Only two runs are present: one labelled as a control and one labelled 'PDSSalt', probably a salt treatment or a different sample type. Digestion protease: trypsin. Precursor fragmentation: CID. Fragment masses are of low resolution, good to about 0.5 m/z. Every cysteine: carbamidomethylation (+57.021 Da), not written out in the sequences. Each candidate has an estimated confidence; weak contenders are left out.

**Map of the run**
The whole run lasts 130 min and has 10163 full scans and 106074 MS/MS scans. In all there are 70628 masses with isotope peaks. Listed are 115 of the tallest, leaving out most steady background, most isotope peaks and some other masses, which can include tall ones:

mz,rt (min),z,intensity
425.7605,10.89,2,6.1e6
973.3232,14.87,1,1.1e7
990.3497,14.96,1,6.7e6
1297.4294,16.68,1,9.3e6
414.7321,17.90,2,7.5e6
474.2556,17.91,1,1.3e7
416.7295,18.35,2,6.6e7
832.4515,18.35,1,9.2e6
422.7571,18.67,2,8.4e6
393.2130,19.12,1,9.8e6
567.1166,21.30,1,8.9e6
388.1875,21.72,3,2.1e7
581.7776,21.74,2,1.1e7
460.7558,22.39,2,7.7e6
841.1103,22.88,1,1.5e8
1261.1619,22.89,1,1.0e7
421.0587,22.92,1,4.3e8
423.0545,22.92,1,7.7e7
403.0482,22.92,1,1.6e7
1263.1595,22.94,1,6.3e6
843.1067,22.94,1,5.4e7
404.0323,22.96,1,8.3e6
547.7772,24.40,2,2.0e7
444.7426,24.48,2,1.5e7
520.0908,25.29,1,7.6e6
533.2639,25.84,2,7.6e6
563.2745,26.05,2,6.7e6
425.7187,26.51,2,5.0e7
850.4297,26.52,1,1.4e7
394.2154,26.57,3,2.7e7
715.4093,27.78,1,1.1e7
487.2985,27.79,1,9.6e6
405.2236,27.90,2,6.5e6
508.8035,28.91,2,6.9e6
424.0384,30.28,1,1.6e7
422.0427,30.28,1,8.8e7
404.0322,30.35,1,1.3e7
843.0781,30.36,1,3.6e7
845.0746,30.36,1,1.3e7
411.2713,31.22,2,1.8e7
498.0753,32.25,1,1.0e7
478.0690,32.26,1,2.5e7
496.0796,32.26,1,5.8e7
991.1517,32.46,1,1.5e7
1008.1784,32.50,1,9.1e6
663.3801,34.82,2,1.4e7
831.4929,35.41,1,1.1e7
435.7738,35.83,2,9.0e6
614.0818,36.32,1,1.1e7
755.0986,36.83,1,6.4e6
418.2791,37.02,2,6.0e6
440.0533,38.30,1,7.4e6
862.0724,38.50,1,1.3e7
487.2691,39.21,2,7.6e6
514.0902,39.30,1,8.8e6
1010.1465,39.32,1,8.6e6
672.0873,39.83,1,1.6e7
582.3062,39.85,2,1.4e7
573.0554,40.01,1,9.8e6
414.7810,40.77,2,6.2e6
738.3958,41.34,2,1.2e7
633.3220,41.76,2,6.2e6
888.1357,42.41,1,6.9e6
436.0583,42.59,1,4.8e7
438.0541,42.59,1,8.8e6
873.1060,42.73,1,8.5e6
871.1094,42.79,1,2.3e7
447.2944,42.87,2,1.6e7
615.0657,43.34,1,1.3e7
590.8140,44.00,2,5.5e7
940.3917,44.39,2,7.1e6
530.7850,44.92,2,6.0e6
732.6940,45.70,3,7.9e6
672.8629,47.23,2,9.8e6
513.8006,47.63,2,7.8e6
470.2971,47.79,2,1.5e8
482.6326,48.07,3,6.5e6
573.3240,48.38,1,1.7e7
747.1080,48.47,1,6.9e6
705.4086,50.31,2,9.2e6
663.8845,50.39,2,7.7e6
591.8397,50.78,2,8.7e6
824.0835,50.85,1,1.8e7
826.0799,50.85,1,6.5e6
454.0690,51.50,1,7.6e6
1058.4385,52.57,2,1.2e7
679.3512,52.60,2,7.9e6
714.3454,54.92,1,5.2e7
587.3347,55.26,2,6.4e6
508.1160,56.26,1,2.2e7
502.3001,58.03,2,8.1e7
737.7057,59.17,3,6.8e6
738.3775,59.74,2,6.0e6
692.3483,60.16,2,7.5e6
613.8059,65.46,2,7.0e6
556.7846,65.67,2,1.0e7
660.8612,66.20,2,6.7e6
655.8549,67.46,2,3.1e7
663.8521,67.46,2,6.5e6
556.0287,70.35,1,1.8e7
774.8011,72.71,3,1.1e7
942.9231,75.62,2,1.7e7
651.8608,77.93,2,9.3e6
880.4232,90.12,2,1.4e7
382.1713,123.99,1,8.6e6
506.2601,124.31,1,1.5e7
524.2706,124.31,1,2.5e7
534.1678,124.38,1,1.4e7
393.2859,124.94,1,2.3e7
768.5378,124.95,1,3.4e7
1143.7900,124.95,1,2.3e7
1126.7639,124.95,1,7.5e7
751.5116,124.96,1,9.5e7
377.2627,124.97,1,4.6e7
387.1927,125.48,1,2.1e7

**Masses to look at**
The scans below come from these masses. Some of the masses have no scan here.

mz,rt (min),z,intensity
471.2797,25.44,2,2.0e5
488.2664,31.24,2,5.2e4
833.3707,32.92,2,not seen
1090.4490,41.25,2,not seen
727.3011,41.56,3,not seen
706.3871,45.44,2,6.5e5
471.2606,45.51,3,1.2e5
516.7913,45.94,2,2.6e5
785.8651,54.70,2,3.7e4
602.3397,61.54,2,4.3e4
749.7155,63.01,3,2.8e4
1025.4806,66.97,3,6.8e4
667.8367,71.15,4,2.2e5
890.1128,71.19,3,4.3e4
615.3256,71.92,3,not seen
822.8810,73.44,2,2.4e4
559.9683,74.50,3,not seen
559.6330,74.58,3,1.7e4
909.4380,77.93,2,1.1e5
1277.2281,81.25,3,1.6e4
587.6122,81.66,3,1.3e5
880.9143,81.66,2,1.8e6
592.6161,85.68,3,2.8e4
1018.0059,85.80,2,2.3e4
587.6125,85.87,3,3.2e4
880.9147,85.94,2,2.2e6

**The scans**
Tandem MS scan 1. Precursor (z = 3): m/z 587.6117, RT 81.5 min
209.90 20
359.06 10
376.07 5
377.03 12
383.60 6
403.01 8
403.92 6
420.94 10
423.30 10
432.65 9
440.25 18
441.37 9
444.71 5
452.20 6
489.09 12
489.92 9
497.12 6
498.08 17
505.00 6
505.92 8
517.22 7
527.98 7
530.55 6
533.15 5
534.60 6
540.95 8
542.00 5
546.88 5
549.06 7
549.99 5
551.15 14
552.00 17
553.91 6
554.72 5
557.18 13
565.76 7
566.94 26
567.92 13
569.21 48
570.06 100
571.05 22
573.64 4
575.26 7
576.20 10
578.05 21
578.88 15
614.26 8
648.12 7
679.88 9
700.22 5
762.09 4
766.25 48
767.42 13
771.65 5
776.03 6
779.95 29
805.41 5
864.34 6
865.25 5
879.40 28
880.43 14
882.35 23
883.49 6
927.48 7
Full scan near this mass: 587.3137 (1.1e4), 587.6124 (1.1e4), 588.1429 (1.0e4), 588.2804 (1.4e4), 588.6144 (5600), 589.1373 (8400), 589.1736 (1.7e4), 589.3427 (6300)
Peak labels:
| m/z | ion |
|---|---|
| 423.30 | y3 +FEK |
| 766.25 | y6 +N[+0.9840]DI |
| 879.40 | y7 +I |
| 440.25 | y7^2 |
| 557.18 | y9^2 +SF |
| 614.26 | y10^2 +N |
| 679.88 | y11^2 +M |
| 779.95 | y13^2 +SI |
| 403.01 | b4 |
| 648.12 | b6 +MN |
| 882.35 | b8 +SF |
| 498.08 | b9^2 +I |
| 864.34 | b8-H2O |
| 432.65 | b8-H2O^2 |
| 767.42 | y6+i |
| 880.43 | y7+i |
| 883.49 | b8+i |
Putative peptide: AMSIMNSFIN[+0.9840]DIFEK (prob. 0.95)

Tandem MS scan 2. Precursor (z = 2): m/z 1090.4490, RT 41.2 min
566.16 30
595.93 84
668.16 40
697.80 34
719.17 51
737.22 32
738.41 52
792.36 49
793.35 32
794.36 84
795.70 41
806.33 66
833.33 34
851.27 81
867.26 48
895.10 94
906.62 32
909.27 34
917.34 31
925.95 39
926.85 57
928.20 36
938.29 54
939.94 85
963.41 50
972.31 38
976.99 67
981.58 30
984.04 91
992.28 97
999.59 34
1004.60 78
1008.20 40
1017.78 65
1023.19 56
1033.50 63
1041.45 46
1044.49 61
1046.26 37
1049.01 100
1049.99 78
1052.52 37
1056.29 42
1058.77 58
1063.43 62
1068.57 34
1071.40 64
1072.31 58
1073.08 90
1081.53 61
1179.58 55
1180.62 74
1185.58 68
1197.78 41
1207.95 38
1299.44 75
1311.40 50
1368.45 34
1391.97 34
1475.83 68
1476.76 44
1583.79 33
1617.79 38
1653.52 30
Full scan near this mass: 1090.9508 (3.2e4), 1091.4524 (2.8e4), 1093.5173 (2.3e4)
Peak labels:
| m/z | ion |
|---|---|
| 566.16 | y6 |
| 737.22 | y9 +GGG |
| 794.36 | y10 +G |
| 851.27 | y11 +G |
| 1071.40 | y13 +YG |
| 1185.58 | y15 +GG |
| 1299.44 | y17 +GG |
| 1617.79 | y21 |
| 895.10 | y24^2 +GGG |
| 1033.50 | y27^2 +GGY |
| 938.29 | b13 |
| 833.33 | y11-H2O |
| 1081.53 | precursor-H2O^2 |
Putative peptide: GGGGYGGGGGFGGGGGYGGGGGGYGGGGR (prob. 0.90)

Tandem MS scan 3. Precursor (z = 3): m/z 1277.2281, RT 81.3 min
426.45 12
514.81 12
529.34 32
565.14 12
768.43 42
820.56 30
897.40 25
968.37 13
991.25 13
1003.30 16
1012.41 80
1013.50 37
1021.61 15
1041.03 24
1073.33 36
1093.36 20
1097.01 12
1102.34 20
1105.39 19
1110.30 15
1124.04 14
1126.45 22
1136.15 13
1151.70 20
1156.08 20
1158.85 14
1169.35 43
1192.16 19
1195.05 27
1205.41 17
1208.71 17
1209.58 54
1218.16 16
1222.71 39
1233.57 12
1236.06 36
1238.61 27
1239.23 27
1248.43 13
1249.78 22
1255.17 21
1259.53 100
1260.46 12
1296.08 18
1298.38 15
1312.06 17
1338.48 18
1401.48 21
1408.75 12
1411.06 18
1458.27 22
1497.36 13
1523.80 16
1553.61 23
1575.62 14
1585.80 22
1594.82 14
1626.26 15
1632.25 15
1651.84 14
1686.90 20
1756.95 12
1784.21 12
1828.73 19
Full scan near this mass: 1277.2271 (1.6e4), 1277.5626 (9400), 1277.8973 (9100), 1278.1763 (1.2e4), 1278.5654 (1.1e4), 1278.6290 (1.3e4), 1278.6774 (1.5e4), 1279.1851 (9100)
Peak labels:
| m/z | ion |
|---|---|
| 529.34 | y5 |
| 768.43 | y8 +PAA |
| 897.40 | y9 +E |
| 1012.41 | y10 +D |
| 1756.95 | y16 |
| 1312.06 | y23^2 |
| 1575.62 | y29^2 |
| 1408.75 | b14 |
| 1102.34 | b20^2 |
| 1686.90 | b31^2 |
| 1828.73 | b34^2 +ALV |
| 1458.27 | b26-H2O^2 |
| 1013.50 | y10+i |
Putative peptide: VPEPWAGADGEVAEEEDEYEDEEELDEPAAAALVR (prob. 0.60)

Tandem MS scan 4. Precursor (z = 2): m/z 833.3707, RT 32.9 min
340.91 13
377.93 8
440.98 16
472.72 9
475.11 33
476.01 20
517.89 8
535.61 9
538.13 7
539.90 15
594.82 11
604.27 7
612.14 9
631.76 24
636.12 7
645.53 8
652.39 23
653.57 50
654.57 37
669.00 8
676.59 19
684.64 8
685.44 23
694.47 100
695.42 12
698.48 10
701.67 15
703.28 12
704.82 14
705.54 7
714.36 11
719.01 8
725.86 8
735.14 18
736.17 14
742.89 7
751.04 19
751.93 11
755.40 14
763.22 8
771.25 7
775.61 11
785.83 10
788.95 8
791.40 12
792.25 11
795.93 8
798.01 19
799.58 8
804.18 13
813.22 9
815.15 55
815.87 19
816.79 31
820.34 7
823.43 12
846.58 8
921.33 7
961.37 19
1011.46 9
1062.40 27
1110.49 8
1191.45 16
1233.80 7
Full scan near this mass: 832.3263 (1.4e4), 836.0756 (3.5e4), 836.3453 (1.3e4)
Peak labels:
| m/z | ion |
|---|---|
| 961.37 | y8 |
| 1062.40 | y9 +T |
| 1191.45 | y10 +E |
| 694.47 | y12^2 +PV |
| 475.11 | b4 |
| 604.27 | b5 +E |
| 820.34 | b7 +TD |
| 742.89 | y13-H2O^2 |
Putative peptide: YDPVETDSNNVQER (prob. 0.99)

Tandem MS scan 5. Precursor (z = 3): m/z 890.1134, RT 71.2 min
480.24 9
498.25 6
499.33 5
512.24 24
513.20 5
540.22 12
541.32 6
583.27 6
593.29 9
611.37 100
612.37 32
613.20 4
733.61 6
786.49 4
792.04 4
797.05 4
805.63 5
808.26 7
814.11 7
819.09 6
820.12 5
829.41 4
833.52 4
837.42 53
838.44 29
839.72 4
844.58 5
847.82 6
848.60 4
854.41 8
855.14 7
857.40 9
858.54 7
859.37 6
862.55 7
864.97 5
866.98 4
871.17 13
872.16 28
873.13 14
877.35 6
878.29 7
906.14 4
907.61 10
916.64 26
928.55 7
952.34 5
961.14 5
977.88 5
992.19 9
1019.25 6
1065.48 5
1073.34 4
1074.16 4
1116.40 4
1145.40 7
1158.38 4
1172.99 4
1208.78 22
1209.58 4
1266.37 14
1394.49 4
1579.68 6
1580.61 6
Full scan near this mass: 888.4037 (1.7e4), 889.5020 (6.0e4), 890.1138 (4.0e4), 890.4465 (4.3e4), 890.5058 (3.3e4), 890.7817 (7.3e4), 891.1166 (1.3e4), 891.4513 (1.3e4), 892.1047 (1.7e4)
Peak labels:
| m/z | ion |
|---|---|
| 837.42 | y8 |
| 952.34 | y9 +D |
| 819.09 | y15^2 |
| 854.41 | y16^2 +A |
| 1208.78 | y22^2 |
| 1266.37 | y23^2 +D |
| 814.11 | b7 |
| 1145.40 | b10 +FAL |
| 1579.68 | b14 |
| 916.64 | b16^2 +HD |
| 611.37 | b16^3 |
| 498.25 | y4-NH3 |
| 907.61 | b16-H2O^2 |
| 838.44 | y8+i |
| 1580.61 | b14+i |
Putative peptide: HDGQNYVFALLTGYHDPPAGVQIR (prob. 0.90)

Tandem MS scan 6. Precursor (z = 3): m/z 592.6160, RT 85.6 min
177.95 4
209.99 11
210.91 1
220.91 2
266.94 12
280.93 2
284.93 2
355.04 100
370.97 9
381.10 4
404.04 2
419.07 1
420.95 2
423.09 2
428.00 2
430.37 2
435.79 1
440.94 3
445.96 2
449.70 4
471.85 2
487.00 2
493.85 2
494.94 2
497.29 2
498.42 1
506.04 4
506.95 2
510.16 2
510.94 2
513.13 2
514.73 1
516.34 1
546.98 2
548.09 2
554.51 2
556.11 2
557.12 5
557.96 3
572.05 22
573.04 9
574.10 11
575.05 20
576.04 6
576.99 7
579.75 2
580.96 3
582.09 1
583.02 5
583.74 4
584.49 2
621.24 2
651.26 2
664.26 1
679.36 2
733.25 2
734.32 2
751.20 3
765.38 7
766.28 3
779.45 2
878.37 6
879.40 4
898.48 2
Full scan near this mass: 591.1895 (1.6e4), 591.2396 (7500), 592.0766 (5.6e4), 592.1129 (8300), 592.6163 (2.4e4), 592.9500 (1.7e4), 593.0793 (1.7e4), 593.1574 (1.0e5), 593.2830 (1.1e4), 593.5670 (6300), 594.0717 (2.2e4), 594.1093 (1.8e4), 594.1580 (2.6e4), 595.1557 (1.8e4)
Peak labels:
| m/z | ion |
|---|---|
| 765.38 | y6 |
| 878.37 | y7 +I |
| 513.13 | y8^2 +F |
| 209.99 | b4^2 |
| 751.20 | b7 +MNS |
| 898.48 | b8 +F |
| 449.70 | b8^2 |
| 733.25 | b7-H2O |
| 766.28 | y6+i |
| 879.40 | y7+i |
Putative peptide: AM[+15.9949]SIMNSFINDIFEK (prob. 0.90)

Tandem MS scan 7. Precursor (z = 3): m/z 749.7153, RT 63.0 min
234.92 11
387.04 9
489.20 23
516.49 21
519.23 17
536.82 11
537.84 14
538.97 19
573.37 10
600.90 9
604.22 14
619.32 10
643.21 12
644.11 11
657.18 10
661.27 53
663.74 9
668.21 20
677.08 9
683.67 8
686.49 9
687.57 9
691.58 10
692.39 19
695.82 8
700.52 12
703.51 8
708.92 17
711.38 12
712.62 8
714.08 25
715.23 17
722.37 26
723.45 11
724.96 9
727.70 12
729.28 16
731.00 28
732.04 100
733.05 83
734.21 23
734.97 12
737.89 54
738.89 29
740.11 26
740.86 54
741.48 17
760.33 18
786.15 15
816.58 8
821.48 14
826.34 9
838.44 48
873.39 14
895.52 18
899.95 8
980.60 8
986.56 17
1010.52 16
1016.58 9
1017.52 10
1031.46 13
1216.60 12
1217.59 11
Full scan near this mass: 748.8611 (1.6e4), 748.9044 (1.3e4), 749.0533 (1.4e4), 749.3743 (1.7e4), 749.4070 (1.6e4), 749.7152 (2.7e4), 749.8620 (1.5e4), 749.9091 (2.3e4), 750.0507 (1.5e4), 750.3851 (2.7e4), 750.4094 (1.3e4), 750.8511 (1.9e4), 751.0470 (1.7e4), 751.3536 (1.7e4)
Peak labels:
| m/z | ion |
|---|---|
| 519.23 | y5 |
| 760.33 | y16^2 |
| 729.28 | b6 |
| 786.15 | b15^2 |
| 711.38 | b6-H2O |
| 516.49 | y11^2 or b9^2 |
| 816.58 | y17^2 or b7 |
| 1031.46 | y11 or b9 |
| 1216.60 | y13 or b11 |
Putative peptide: LLNFQLSNTANPSLGSASEAGR (prob. 0.90)

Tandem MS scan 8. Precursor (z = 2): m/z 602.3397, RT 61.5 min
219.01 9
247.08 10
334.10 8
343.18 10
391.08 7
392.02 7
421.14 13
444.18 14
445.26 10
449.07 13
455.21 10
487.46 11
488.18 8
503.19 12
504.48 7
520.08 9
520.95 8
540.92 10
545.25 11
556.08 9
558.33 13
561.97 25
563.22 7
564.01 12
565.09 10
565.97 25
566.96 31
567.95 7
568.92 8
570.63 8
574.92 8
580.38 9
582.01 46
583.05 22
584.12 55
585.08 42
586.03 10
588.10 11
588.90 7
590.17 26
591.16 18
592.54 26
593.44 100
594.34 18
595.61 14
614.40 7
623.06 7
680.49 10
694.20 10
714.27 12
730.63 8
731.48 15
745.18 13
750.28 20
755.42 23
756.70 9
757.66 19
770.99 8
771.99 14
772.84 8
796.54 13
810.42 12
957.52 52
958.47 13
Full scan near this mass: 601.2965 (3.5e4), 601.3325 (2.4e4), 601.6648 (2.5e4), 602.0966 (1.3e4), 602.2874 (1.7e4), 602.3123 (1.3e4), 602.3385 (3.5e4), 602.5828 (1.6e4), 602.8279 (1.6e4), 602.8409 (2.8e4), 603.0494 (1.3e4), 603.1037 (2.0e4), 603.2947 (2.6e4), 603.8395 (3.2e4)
Peak labels:
| m/z | ion |
|---|---|
| 444.18 | y4 |
| 545.25 | y5 +T |
| 755.42 | y7 +PI |
| 957.52 | y9 +SD |
| 247.08 | b2 +VF |
| 334.10 | b3 +S |
| 449.07 | b4 +D |
| 219.01 | a2 |
| 421.14 | a4 |
| 593.44 | precursor-H2O^2 |
| 958.47 | y9+i |
Putative peptide: VFSDPITGLVR (prob. 0.95)

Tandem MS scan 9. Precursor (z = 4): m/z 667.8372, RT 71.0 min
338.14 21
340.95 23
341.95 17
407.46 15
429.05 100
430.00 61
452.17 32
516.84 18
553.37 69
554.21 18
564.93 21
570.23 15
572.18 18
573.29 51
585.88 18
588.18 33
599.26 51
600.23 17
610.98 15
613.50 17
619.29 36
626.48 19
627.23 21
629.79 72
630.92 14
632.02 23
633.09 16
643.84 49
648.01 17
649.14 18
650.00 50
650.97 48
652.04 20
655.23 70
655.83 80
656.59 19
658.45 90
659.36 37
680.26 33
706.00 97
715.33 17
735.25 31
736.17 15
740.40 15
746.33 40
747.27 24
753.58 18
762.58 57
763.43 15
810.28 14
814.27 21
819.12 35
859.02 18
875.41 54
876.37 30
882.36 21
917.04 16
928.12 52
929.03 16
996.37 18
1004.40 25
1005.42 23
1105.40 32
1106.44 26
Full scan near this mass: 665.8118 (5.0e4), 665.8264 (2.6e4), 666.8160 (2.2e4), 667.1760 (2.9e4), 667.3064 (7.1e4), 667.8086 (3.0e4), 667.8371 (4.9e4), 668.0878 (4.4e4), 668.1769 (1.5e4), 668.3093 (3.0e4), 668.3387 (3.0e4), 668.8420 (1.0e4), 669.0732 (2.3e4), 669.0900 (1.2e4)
Peak labels:
| m/z | ion |
|---|---|
| 572.18 | y5 |
| 740.40 | y7 +PA |
| 655.83 | y12^2 |
| 706.00 | y13^2 +T |
| 762.58 | y14^2 +L |
| 819.12 | y15^2 +L |
| 570.23 | y16^3 +A |
| 928.12 | y17^2 +F |
| 619.29 | y17^3 |
| 715.33 | b6 |
| 814.27 | b7 +V |
| 516.84 | b9^2 +FA |
| 629.79 | b11^2 +LL |
| 680.26 | b12^2 +T |
| 859.02 | b15^2 +GYH |
| 643.84 | b17^3 +DP |
| 573.29 | b10^2 or b15^3 |
Putative peptide: HDGQNYVFALLTGYHDPPAGVQIR (prob. 0.99)

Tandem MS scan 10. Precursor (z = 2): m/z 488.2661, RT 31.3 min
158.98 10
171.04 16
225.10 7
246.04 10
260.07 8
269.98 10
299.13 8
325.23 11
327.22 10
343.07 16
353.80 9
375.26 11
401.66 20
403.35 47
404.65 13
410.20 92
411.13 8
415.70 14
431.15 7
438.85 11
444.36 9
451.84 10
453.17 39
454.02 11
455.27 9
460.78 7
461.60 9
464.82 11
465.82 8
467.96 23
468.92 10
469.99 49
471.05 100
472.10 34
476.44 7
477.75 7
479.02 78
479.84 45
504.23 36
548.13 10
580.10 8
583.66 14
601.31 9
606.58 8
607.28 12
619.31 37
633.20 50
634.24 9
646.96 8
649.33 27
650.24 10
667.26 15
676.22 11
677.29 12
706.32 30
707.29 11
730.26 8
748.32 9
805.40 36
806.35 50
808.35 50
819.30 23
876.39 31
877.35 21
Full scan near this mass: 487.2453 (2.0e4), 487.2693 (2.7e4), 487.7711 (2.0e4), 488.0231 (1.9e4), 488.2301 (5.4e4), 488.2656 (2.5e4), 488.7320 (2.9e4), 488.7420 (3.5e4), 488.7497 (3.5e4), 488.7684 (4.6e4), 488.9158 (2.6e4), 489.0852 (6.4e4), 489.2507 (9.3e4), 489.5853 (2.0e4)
Peak labels:
| m/z | ion |
|---|---|
| 246.04 | y2 +AR |
| 375.26 | y3 +E |
| 706.32 | y6 +FSP |
| 353.80 | y6^2 |
| 805.40 | y7 +V |
| 403.35 | y7^2 |
| 876.39 | y8 +A |
| 438.85 | y8^2 |
| 171.04 | b2 +VA |
| 504.23 | b5 +VFS |
| 601.31 | b6 +P |
| 730.26 | b7 +E |
| 479.02 | precursor-H2O^2 |
| 707.29 | y6+i |
| 877.35 | y8+i |
Putative peptide: VAVFSPEAR (prob. 0.95)

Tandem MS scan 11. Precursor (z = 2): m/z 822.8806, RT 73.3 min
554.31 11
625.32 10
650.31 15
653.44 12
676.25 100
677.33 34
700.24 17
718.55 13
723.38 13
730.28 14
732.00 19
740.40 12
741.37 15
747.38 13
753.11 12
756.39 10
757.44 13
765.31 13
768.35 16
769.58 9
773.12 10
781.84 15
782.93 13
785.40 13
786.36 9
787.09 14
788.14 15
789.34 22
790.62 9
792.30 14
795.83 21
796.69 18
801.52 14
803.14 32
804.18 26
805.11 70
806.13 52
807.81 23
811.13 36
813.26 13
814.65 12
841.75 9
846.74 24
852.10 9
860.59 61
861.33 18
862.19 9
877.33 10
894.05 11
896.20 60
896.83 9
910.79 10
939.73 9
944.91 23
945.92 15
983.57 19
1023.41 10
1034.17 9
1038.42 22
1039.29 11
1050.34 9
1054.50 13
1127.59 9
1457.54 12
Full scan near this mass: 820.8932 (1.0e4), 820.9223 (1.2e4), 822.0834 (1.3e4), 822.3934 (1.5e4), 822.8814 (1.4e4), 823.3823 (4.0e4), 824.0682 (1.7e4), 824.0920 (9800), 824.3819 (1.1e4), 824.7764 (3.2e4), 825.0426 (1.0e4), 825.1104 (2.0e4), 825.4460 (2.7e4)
Peak labels:
| m/z | ion |
|---|---|
| 650.31 | y6 |
| 983.57 | y8 +FW |
| 1054.50 | y9 +A |
Putative peptide: EGTESSAFWFALDGK (prob. 0.90)

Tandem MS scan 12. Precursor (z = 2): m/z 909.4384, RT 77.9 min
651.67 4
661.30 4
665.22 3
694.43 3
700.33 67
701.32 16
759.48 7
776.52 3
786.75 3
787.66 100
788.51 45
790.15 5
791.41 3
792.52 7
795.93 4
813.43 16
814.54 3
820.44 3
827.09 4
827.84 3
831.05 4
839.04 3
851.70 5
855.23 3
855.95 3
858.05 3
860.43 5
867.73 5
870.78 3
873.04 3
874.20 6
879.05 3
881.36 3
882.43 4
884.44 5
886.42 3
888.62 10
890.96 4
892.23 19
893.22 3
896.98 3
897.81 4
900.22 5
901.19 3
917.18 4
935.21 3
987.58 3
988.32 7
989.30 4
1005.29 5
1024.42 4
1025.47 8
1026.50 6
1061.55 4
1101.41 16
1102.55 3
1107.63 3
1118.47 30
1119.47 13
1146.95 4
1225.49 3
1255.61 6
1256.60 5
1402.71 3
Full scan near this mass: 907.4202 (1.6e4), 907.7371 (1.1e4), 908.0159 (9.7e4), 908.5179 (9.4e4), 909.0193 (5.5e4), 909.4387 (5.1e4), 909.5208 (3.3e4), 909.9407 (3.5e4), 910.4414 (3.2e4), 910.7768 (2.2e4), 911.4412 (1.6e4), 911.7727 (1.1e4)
Peak labels:
| m/z | ion |
|---|---|
| 700.33 | y6 |
| 813.43 | y7 +L |
| 884.44 | y8 +A |
| 1255.61 | y11 +NEQ |
| 1402.71 | y12 +F |
| 1005.29 | b8 |
| 1118.47 | b9 +L |
| 988.32 | b8-NH3 |
| 1101.41 | b9-NH3 |
| 701.32 | y6+i |
| 814.54 | y7+i |
| 989.30 | b8-NH3+i |
| 1102.55 | b9-NH3+i |
| 1119.47 | b9+i |
| 1256.60 | y11+i |
Putative peptide: DWNFNEQALPDDLIK (prob. 0.90)

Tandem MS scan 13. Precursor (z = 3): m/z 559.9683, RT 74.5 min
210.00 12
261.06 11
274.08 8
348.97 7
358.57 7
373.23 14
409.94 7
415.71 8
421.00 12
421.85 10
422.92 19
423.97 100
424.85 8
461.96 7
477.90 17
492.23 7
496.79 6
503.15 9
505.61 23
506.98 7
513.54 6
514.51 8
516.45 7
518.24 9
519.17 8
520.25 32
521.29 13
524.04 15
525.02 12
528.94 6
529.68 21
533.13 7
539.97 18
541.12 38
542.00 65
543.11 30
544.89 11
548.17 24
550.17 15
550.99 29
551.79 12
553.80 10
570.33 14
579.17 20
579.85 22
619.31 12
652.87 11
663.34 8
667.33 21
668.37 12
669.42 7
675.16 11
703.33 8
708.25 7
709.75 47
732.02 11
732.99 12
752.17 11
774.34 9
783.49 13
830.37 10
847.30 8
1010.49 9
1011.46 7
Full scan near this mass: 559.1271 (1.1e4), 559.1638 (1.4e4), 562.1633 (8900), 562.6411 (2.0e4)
Peak labels:
| m/z | ion |
|---|---|
| 274.08 | y2 +VR |
| 373.23 | y3 +V |
| 520.25 | y4 +F |
| 667.33 | y5 +F |
| 830.37 | y6 +Y |
| 529.68 | y8^2 +PM |
| 518.24 | b4 |
| 619.31 | b5 +T |
| 358.57 | b6^2 +P |
| 847.30 | b7 +M |
| 423.97 | b7^2 |
| 1010.49 | b8 +Y |
| 505.61 | b8^2 |
| 579.17 | b9^2 +F |
| 652.87 | b10^2 +F |
| 752.17 | b12^2 +VV |
| 496.79 | b8-H2O^2 |
| 570.33 | b9-H2O^2 |
| 553.80 | precursor-H2O^3 |
| 521.29 | y4+i |
| 668.37 | y5+i |
| 1011.46 | b8+i |
Putative peptide: KEIFTPMYFFVVR isolated at M+1 (prob. 0.99)

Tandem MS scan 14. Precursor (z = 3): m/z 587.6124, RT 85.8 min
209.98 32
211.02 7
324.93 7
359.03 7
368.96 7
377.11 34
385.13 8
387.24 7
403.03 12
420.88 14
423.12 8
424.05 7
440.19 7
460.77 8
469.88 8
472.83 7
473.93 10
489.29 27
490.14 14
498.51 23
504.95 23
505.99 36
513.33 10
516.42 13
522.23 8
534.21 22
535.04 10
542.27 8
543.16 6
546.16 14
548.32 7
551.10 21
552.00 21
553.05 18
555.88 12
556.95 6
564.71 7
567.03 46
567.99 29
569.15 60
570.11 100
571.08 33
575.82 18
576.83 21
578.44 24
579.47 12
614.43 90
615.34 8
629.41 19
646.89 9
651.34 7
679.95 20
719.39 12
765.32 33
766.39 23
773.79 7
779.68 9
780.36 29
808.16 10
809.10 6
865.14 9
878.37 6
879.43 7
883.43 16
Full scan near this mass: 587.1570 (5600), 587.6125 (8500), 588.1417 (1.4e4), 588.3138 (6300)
The same precursor as scan 1, but 4 min later. A modification may sit on another residue here, which would move the fragments between the two sites. Shared peaks include scan 1's b4, y3, y10^2, y11^2 and y13^2.
Peak labels:
| m/z | ion |
|---|---|
| 423.12 | y3 +FEK |
| 651.34 | y5 +DI |
| 765.32 | y6 +N |
| 878.37 | y7 +I |
| 513.33 | y8^2 +F |
| 614.43 | y10^2 +N[+0.9840]S |
| 679.95 | y11^2 +M |
| 780.36 | y13^2 +SI |
| 403.03 | b4 |
| 534.21 | b5 +M |
| 883.43 | b8 +N[+0.9840]SF |
| 555.88 | b10^2 +IN |
| 808.16 | b14^2 |
| 385.13 | b4-H2O |
| 535.04 | b5+i |
Putative peptide: AMSIMN[+0.9840]SFINDIFEK (prob. 0.95)

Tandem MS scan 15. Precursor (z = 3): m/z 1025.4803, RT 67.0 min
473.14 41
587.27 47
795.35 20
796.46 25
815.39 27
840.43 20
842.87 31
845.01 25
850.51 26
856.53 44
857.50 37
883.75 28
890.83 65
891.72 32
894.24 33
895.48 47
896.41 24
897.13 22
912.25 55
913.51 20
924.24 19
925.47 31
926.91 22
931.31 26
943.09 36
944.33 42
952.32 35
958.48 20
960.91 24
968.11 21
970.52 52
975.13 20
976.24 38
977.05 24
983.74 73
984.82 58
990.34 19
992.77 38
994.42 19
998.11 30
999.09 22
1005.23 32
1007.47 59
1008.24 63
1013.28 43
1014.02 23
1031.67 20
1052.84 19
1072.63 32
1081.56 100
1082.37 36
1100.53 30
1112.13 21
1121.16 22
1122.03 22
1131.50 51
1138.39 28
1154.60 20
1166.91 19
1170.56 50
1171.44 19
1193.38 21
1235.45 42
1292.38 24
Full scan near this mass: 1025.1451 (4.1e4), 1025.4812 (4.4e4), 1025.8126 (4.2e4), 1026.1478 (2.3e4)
Peak labels:
| m/z | ion |
|---|---|
| 473.14 | y4 |
| 587.27 | y5 +N |
| 856.53 | y8 +PTA |
| 970.52 | y9 +N |
| 1170.56 | y11 +AE |
| 960.91 | y17^2 |
| 1081.56 | y19^2 +LE |
| 1131.50 | y20^2 +V |
| 1166.91 | y21^2 +A |
| 912.25 | b9 |
| 1154.60 | b11 +LE |
| 952.32 | b17^2 |
| 1052.84 | b19^2 +AE |
| 795.35 | b8-H2O |
| 1171.44 | y11+i |
Putative peptide: EALENNAAVLEEEENTFAENPTANPTQK isolated at M+1 (prob. 0.85) or EALENNAAVLEEEEN[+0.9840]TFAENPTANPTQK (prob. 0.05)

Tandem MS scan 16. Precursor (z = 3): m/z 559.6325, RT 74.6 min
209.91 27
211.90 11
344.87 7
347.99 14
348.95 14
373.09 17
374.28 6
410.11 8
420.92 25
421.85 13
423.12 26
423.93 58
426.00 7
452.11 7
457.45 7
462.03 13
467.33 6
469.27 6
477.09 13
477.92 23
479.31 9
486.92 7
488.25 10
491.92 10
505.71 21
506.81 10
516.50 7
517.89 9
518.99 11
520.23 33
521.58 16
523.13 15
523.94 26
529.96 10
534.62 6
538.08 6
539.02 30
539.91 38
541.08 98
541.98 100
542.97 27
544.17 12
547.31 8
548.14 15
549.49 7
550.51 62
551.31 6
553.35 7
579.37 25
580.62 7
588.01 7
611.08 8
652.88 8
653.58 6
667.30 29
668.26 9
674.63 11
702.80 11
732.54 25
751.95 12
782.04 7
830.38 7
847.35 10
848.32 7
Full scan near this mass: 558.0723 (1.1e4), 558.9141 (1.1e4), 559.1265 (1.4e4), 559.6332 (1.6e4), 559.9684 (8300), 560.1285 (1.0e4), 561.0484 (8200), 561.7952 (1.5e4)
Peak labels:
| m/z | ion |
|---|---|
| 373.09 | y3 +VVR |
| 520.23 | y4 +F |
| 667.30 | y5 +F |
| 830.38 | y6 +Y |
| 529.96 | y8^2 +PM |
| 847.35 | b7 |
| 423.93 | b7^2 |
| 505.71 | b8^2 +Y |
| 579.37 | b9^2 +F |
| 652.88 | b10^2 +F |
| 702.80 | b11^2 +V |
| 751.95 | b12^2 +V |
| 374.28 | y3+i |
| 668.26 | y5+i |
| 848.32 | b7+i |
Putative peptide: KEIFTPMYFFVVR (prob. 0.99)

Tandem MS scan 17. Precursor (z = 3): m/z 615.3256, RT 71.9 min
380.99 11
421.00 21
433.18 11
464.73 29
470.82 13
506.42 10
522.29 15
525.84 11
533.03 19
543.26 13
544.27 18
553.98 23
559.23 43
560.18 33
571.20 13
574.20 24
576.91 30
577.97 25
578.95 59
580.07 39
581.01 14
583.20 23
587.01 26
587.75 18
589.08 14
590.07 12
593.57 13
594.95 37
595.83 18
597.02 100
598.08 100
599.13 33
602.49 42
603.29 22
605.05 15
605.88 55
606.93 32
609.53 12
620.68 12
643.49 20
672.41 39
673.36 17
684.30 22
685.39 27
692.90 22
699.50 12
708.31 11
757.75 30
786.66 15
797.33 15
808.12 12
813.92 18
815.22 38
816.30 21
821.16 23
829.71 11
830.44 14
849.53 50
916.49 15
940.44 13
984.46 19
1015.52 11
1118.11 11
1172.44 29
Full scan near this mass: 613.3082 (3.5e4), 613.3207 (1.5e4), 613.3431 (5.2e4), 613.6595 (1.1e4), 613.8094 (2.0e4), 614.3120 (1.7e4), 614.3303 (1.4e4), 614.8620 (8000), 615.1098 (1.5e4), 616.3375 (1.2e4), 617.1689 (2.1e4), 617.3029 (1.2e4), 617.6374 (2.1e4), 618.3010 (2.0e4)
Peak labels:
| m/z | ion |
|---|---|
| 559.23 | y5 |
| 672.41 | y6 +I |
| 916.49 | y8 +DE |
| 464.73 | b9^2 |
| 522.29 | b10^2 +D |
| 1172.44 | b11 +E |
| 587.01 | b11^2 |
| 643.49 | b12^2 +I |
| 692.90 | b13^2 +V |
| 757.75 | b14^2 +E |
| 813.92 | b15^2 +L |
| 849.53 | b16^2 +A |
| 815.22 | b8 or y15^2 |
| 609.53 | precursor-H2O^3 |
| 673.36 | y6+i |
Putative peptide: TLAETNANLDEIVELAK (prob. 0.90)

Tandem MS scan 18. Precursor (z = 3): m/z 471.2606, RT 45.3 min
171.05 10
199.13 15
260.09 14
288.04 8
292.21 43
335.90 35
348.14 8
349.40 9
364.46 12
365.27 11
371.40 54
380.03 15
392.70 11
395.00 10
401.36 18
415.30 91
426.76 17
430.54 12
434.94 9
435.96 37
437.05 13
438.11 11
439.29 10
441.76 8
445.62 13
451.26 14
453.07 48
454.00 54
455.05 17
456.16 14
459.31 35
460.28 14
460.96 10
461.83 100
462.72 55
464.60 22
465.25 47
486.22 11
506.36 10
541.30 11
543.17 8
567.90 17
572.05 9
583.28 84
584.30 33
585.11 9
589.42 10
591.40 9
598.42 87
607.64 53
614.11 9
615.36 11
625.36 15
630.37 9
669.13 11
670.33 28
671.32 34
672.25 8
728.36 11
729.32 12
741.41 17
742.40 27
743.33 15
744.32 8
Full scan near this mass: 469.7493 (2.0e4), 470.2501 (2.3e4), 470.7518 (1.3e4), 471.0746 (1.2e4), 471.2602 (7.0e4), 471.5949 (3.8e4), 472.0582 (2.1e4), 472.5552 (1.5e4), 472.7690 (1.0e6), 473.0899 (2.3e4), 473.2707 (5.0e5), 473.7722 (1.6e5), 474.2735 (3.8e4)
Peak labels:
| m/z | ion |
|---|---|
| 260.09 | y2 +IK |
| 486.22 | y4 +PE |
| 583.28 | y5 +P |
| 292.21 | y5^2 |
| 670.33 | y6 +S |
| 335.90 | y6^2 |
| 741.41 | y7 +A |
| 371.40 | y7^2 |
| 435.96 | y8^2 +E |
| 607.64 | y11^2 +ETI |
| 199.13 | b2 +VV |
| 671.32 | b6 |
| 742.40 | b7 +A |
| 415.30 | b8^2 +S |
| 465.25 | precursor-H2O^3 |
| 584.30 | y5+i |
| 672.25 | b6+i |
| 743.33 | b7+i |
Putative peptide: VVETIEASPPEIK (prob. 0.99)

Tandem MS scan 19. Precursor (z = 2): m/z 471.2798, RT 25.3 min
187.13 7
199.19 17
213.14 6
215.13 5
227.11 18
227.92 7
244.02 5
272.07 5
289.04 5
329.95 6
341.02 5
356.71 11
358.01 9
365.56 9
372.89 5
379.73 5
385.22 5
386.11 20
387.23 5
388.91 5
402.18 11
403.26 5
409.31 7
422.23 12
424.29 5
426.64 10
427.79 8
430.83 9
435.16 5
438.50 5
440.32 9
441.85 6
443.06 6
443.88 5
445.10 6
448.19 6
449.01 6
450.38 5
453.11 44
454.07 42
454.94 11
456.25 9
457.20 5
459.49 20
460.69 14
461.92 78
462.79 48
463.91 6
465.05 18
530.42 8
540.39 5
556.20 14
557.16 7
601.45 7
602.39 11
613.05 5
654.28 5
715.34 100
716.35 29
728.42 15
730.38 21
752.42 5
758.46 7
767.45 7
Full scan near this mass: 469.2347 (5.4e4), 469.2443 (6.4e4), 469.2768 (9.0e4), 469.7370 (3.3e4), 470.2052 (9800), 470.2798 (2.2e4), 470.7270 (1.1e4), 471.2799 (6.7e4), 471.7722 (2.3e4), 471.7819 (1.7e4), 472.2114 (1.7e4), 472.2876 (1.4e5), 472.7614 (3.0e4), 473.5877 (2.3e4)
Peak labels:
| m/z | ion |
|---|---|
| 402.18 | y3 +QVR |
| 715.34 | y7 |
| 227.11 | b2 +LL |
| 540.39 | b6 |
| 767.45 | b8 +QV |
| 385.22 | y3-NH3 |
| 199.19 | a2 |
| 461.92 | precursor-H2O^2 |
| 716.35 | y7+i |
Putative peptide: LLGGAQQVR (prob. 0.98)

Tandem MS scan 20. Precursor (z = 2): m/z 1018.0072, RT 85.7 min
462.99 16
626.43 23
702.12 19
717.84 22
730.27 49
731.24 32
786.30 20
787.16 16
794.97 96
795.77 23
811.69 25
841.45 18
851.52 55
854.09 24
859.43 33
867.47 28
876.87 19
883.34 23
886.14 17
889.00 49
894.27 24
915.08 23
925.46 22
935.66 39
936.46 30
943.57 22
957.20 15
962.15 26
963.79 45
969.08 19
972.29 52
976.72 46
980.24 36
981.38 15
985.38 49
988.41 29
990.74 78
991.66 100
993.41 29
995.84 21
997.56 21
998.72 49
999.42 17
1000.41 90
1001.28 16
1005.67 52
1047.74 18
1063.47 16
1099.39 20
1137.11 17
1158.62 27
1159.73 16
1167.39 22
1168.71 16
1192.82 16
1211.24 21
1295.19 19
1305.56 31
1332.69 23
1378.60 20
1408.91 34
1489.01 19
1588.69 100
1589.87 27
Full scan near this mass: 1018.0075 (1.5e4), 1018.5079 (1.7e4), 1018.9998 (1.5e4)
Peak labels:
| m/z | ion |
|---|---|
| 730.27 | y6 |
| 859.43 | y7 +E |
| 972.29 | y8 +L |
| 1378.60 | y12 |
| 1588.69 | y14 +PI |
| 794.97 | y14^2 |
| 851.52 | y15^2 +L |
| 786.30 | b6 |
| 1063.47 | b9 +GGY |
| 1305.56 | b11 +LE |
| 1158.62 | b10-H2O |
| 1159.73 | b10-H2O+i |
| 1589.87 | y14+i |
Putative peptide: WFLPIEGGYLEPEDLEK (prob. 0.99)

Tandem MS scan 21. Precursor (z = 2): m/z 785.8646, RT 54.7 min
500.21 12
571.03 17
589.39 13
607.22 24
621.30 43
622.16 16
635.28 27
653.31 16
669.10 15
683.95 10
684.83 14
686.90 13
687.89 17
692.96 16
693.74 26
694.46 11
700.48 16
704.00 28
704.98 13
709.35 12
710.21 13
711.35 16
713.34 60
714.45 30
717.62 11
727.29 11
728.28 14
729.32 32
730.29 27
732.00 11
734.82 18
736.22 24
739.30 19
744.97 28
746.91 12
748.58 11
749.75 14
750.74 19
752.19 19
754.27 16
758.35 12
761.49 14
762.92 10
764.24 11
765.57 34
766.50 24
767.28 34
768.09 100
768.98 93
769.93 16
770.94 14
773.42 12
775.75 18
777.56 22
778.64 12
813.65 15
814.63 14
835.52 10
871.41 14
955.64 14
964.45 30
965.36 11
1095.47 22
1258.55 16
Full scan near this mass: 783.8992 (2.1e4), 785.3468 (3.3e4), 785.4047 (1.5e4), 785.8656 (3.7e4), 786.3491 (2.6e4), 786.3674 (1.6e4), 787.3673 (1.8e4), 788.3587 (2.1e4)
Peak labels:
| m/z | ion |
|---|---|
| 589.39 | y5 |
| 835.52 | y7 +MD |
| 964.45 | y8 +E |
| 1095.47 | y9 +M |
| 1258.55 | y10 +Y |
| 729.32 | y12^2 +AQ |
| 607.22 | b5 |
| 736.22 | b6 +E |
Putative peptide: LAQYMEMDEATLR (prob. 0.99)

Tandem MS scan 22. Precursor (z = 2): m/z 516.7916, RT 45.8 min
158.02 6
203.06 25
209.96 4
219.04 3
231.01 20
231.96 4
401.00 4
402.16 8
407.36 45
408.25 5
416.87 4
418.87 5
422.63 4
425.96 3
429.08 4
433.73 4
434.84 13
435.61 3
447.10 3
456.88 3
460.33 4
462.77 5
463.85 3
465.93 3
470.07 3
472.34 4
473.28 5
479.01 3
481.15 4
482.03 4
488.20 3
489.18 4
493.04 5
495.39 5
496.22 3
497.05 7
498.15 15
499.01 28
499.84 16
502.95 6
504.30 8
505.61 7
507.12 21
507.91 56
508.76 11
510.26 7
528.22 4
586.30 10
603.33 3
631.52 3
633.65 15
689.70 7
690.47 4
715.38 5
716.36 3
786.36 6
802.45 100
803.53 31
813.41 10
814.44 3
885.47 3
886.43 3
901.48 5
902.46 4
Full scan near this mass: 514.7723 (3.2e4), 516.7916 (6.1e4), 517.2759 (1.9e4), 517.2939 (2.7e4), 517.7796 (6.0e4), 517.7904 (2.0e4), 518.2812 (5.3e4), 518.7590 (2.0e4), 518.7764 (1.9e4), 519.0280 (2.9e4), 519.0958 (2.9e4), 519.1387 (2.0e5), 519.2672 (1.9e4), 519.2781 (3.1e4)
Peak labels:
| m/z | ion |
|---|---|
| 402.16 | y4 |
| 586.30 | y6 +AI |
| 715.38 | y7 +E |
| 802.45 | y8 +S |
| 901.48 | y9 +V |
| 231.01 | b2 +MV |
| 447.10 | b4 +SE |
| 886.43 | b9 |
| 429.08 | b4-H2O |
| 203.06 | a2 |
| 507.91 | precursor-H2O^2 |
| 803.53 | y8+i |
| 902.46 | y9+i |
Putative peptide: MVSEAIAALK (prob. 0.99)

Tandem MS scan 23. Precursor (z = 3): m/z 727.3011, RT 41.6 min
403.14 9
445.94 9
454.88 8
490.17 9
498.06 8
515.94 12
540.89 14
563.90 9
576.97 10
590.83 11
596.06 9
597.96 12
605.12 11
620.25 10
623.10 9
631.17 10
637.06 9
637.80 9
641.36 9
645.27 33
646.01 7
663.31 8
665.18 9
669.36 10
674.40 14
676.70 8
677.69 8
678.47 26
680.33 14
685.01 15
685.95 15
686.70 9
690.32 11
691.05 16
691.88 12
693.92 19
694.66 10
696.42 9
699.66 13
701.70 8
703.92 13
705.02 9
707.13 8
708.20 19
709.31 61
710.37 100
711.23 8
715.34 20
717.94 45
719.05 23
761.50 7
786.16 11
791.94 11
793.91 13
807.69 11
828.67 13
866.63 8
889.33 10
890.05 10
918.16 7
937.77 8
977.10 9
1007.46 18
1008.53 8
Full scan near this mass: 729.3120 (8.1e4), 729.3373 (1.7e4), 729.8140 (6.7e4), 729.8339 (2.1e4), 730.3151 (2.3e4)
Peak labels:
| m/z | ion |
|---|---|
| 403.14 | y5 |
| 623.10 | y7 +GY |
| 680.33 | y8 +G |
| 866.63 | y23^2 |
| 620.25 | b9 |
| 498.06 | b14^2 |
| 637.06 | b17^2 +GGY |
| 693.92 | b19^2 +GG |
| 889.33 | b24^2 |
| 918.16 | b25^2 +G |
Putative peptide: GGGGYGGGGGFGGGGGYGGGGGGYGGGGR (prob. 0.90)

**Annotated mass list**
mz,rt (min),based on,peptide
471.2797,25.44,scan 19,LLGGAQQVR
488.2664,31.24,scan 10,VAVFSPEAR
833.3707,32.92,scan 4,YDPVETDSNNVQER
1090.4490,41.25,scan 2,GGGGYGGGGGFGGGGGYGGGGGGYGGGGR
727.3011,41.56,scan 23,GGGGYGGGGGFGGGGGYGGGGGGYGGGGR
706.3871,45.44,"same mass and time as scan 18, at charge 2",VVETIEASPPEIK
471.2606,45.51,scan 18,VVETIEASPPEIK
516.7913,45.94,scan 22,MVSEAIAALK
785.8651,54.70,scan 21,LAQYMEMDEATLR
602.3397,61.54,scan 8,VFSDPITGLVR
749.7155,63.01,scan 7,LLNFQLSNTANPSLGSASEAGR
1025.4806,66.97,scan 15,EALENNAAVLEEEENTFAENPTANPTQK isolated at M+1
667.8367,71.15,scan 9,HDGQNYVFALLTGYHDPPAGVQIR
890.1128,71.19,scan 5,HDGQNYVFALLTGYHDPPAGVQIR
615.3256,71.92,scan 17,TLAETNANLDEIVELAK
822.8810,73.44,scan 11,EGTESSAFWFALDGK
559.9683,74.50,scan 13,KEIFTPMYFFVVR isolated at M+1
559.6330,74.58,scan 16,KEIFTPMYFFVVR
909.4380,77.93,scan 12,DWNFNEQALPDDLIK
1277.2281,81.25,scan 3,VPEPWAGADGEVAEEEDEYEDEEELDEPAAAALVR (uncertain)
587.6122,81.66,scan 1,AMSIMNSFIN[+0.9840]DIFEK
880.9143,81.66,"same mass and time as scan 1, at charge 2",AMSIMNSFIN[+0.9840]DIFEK
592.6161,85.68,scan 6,AM[+15.9949]SIMNSFINDIFEK
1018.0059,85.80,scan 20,WFLPIEGGYLEPEDLEK
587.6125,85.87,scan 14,AMSIMN[+0.9840]SFINDIFEK
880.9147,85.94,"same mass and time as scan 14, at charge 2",AMSIMN[+0.9840]SFINDIFEK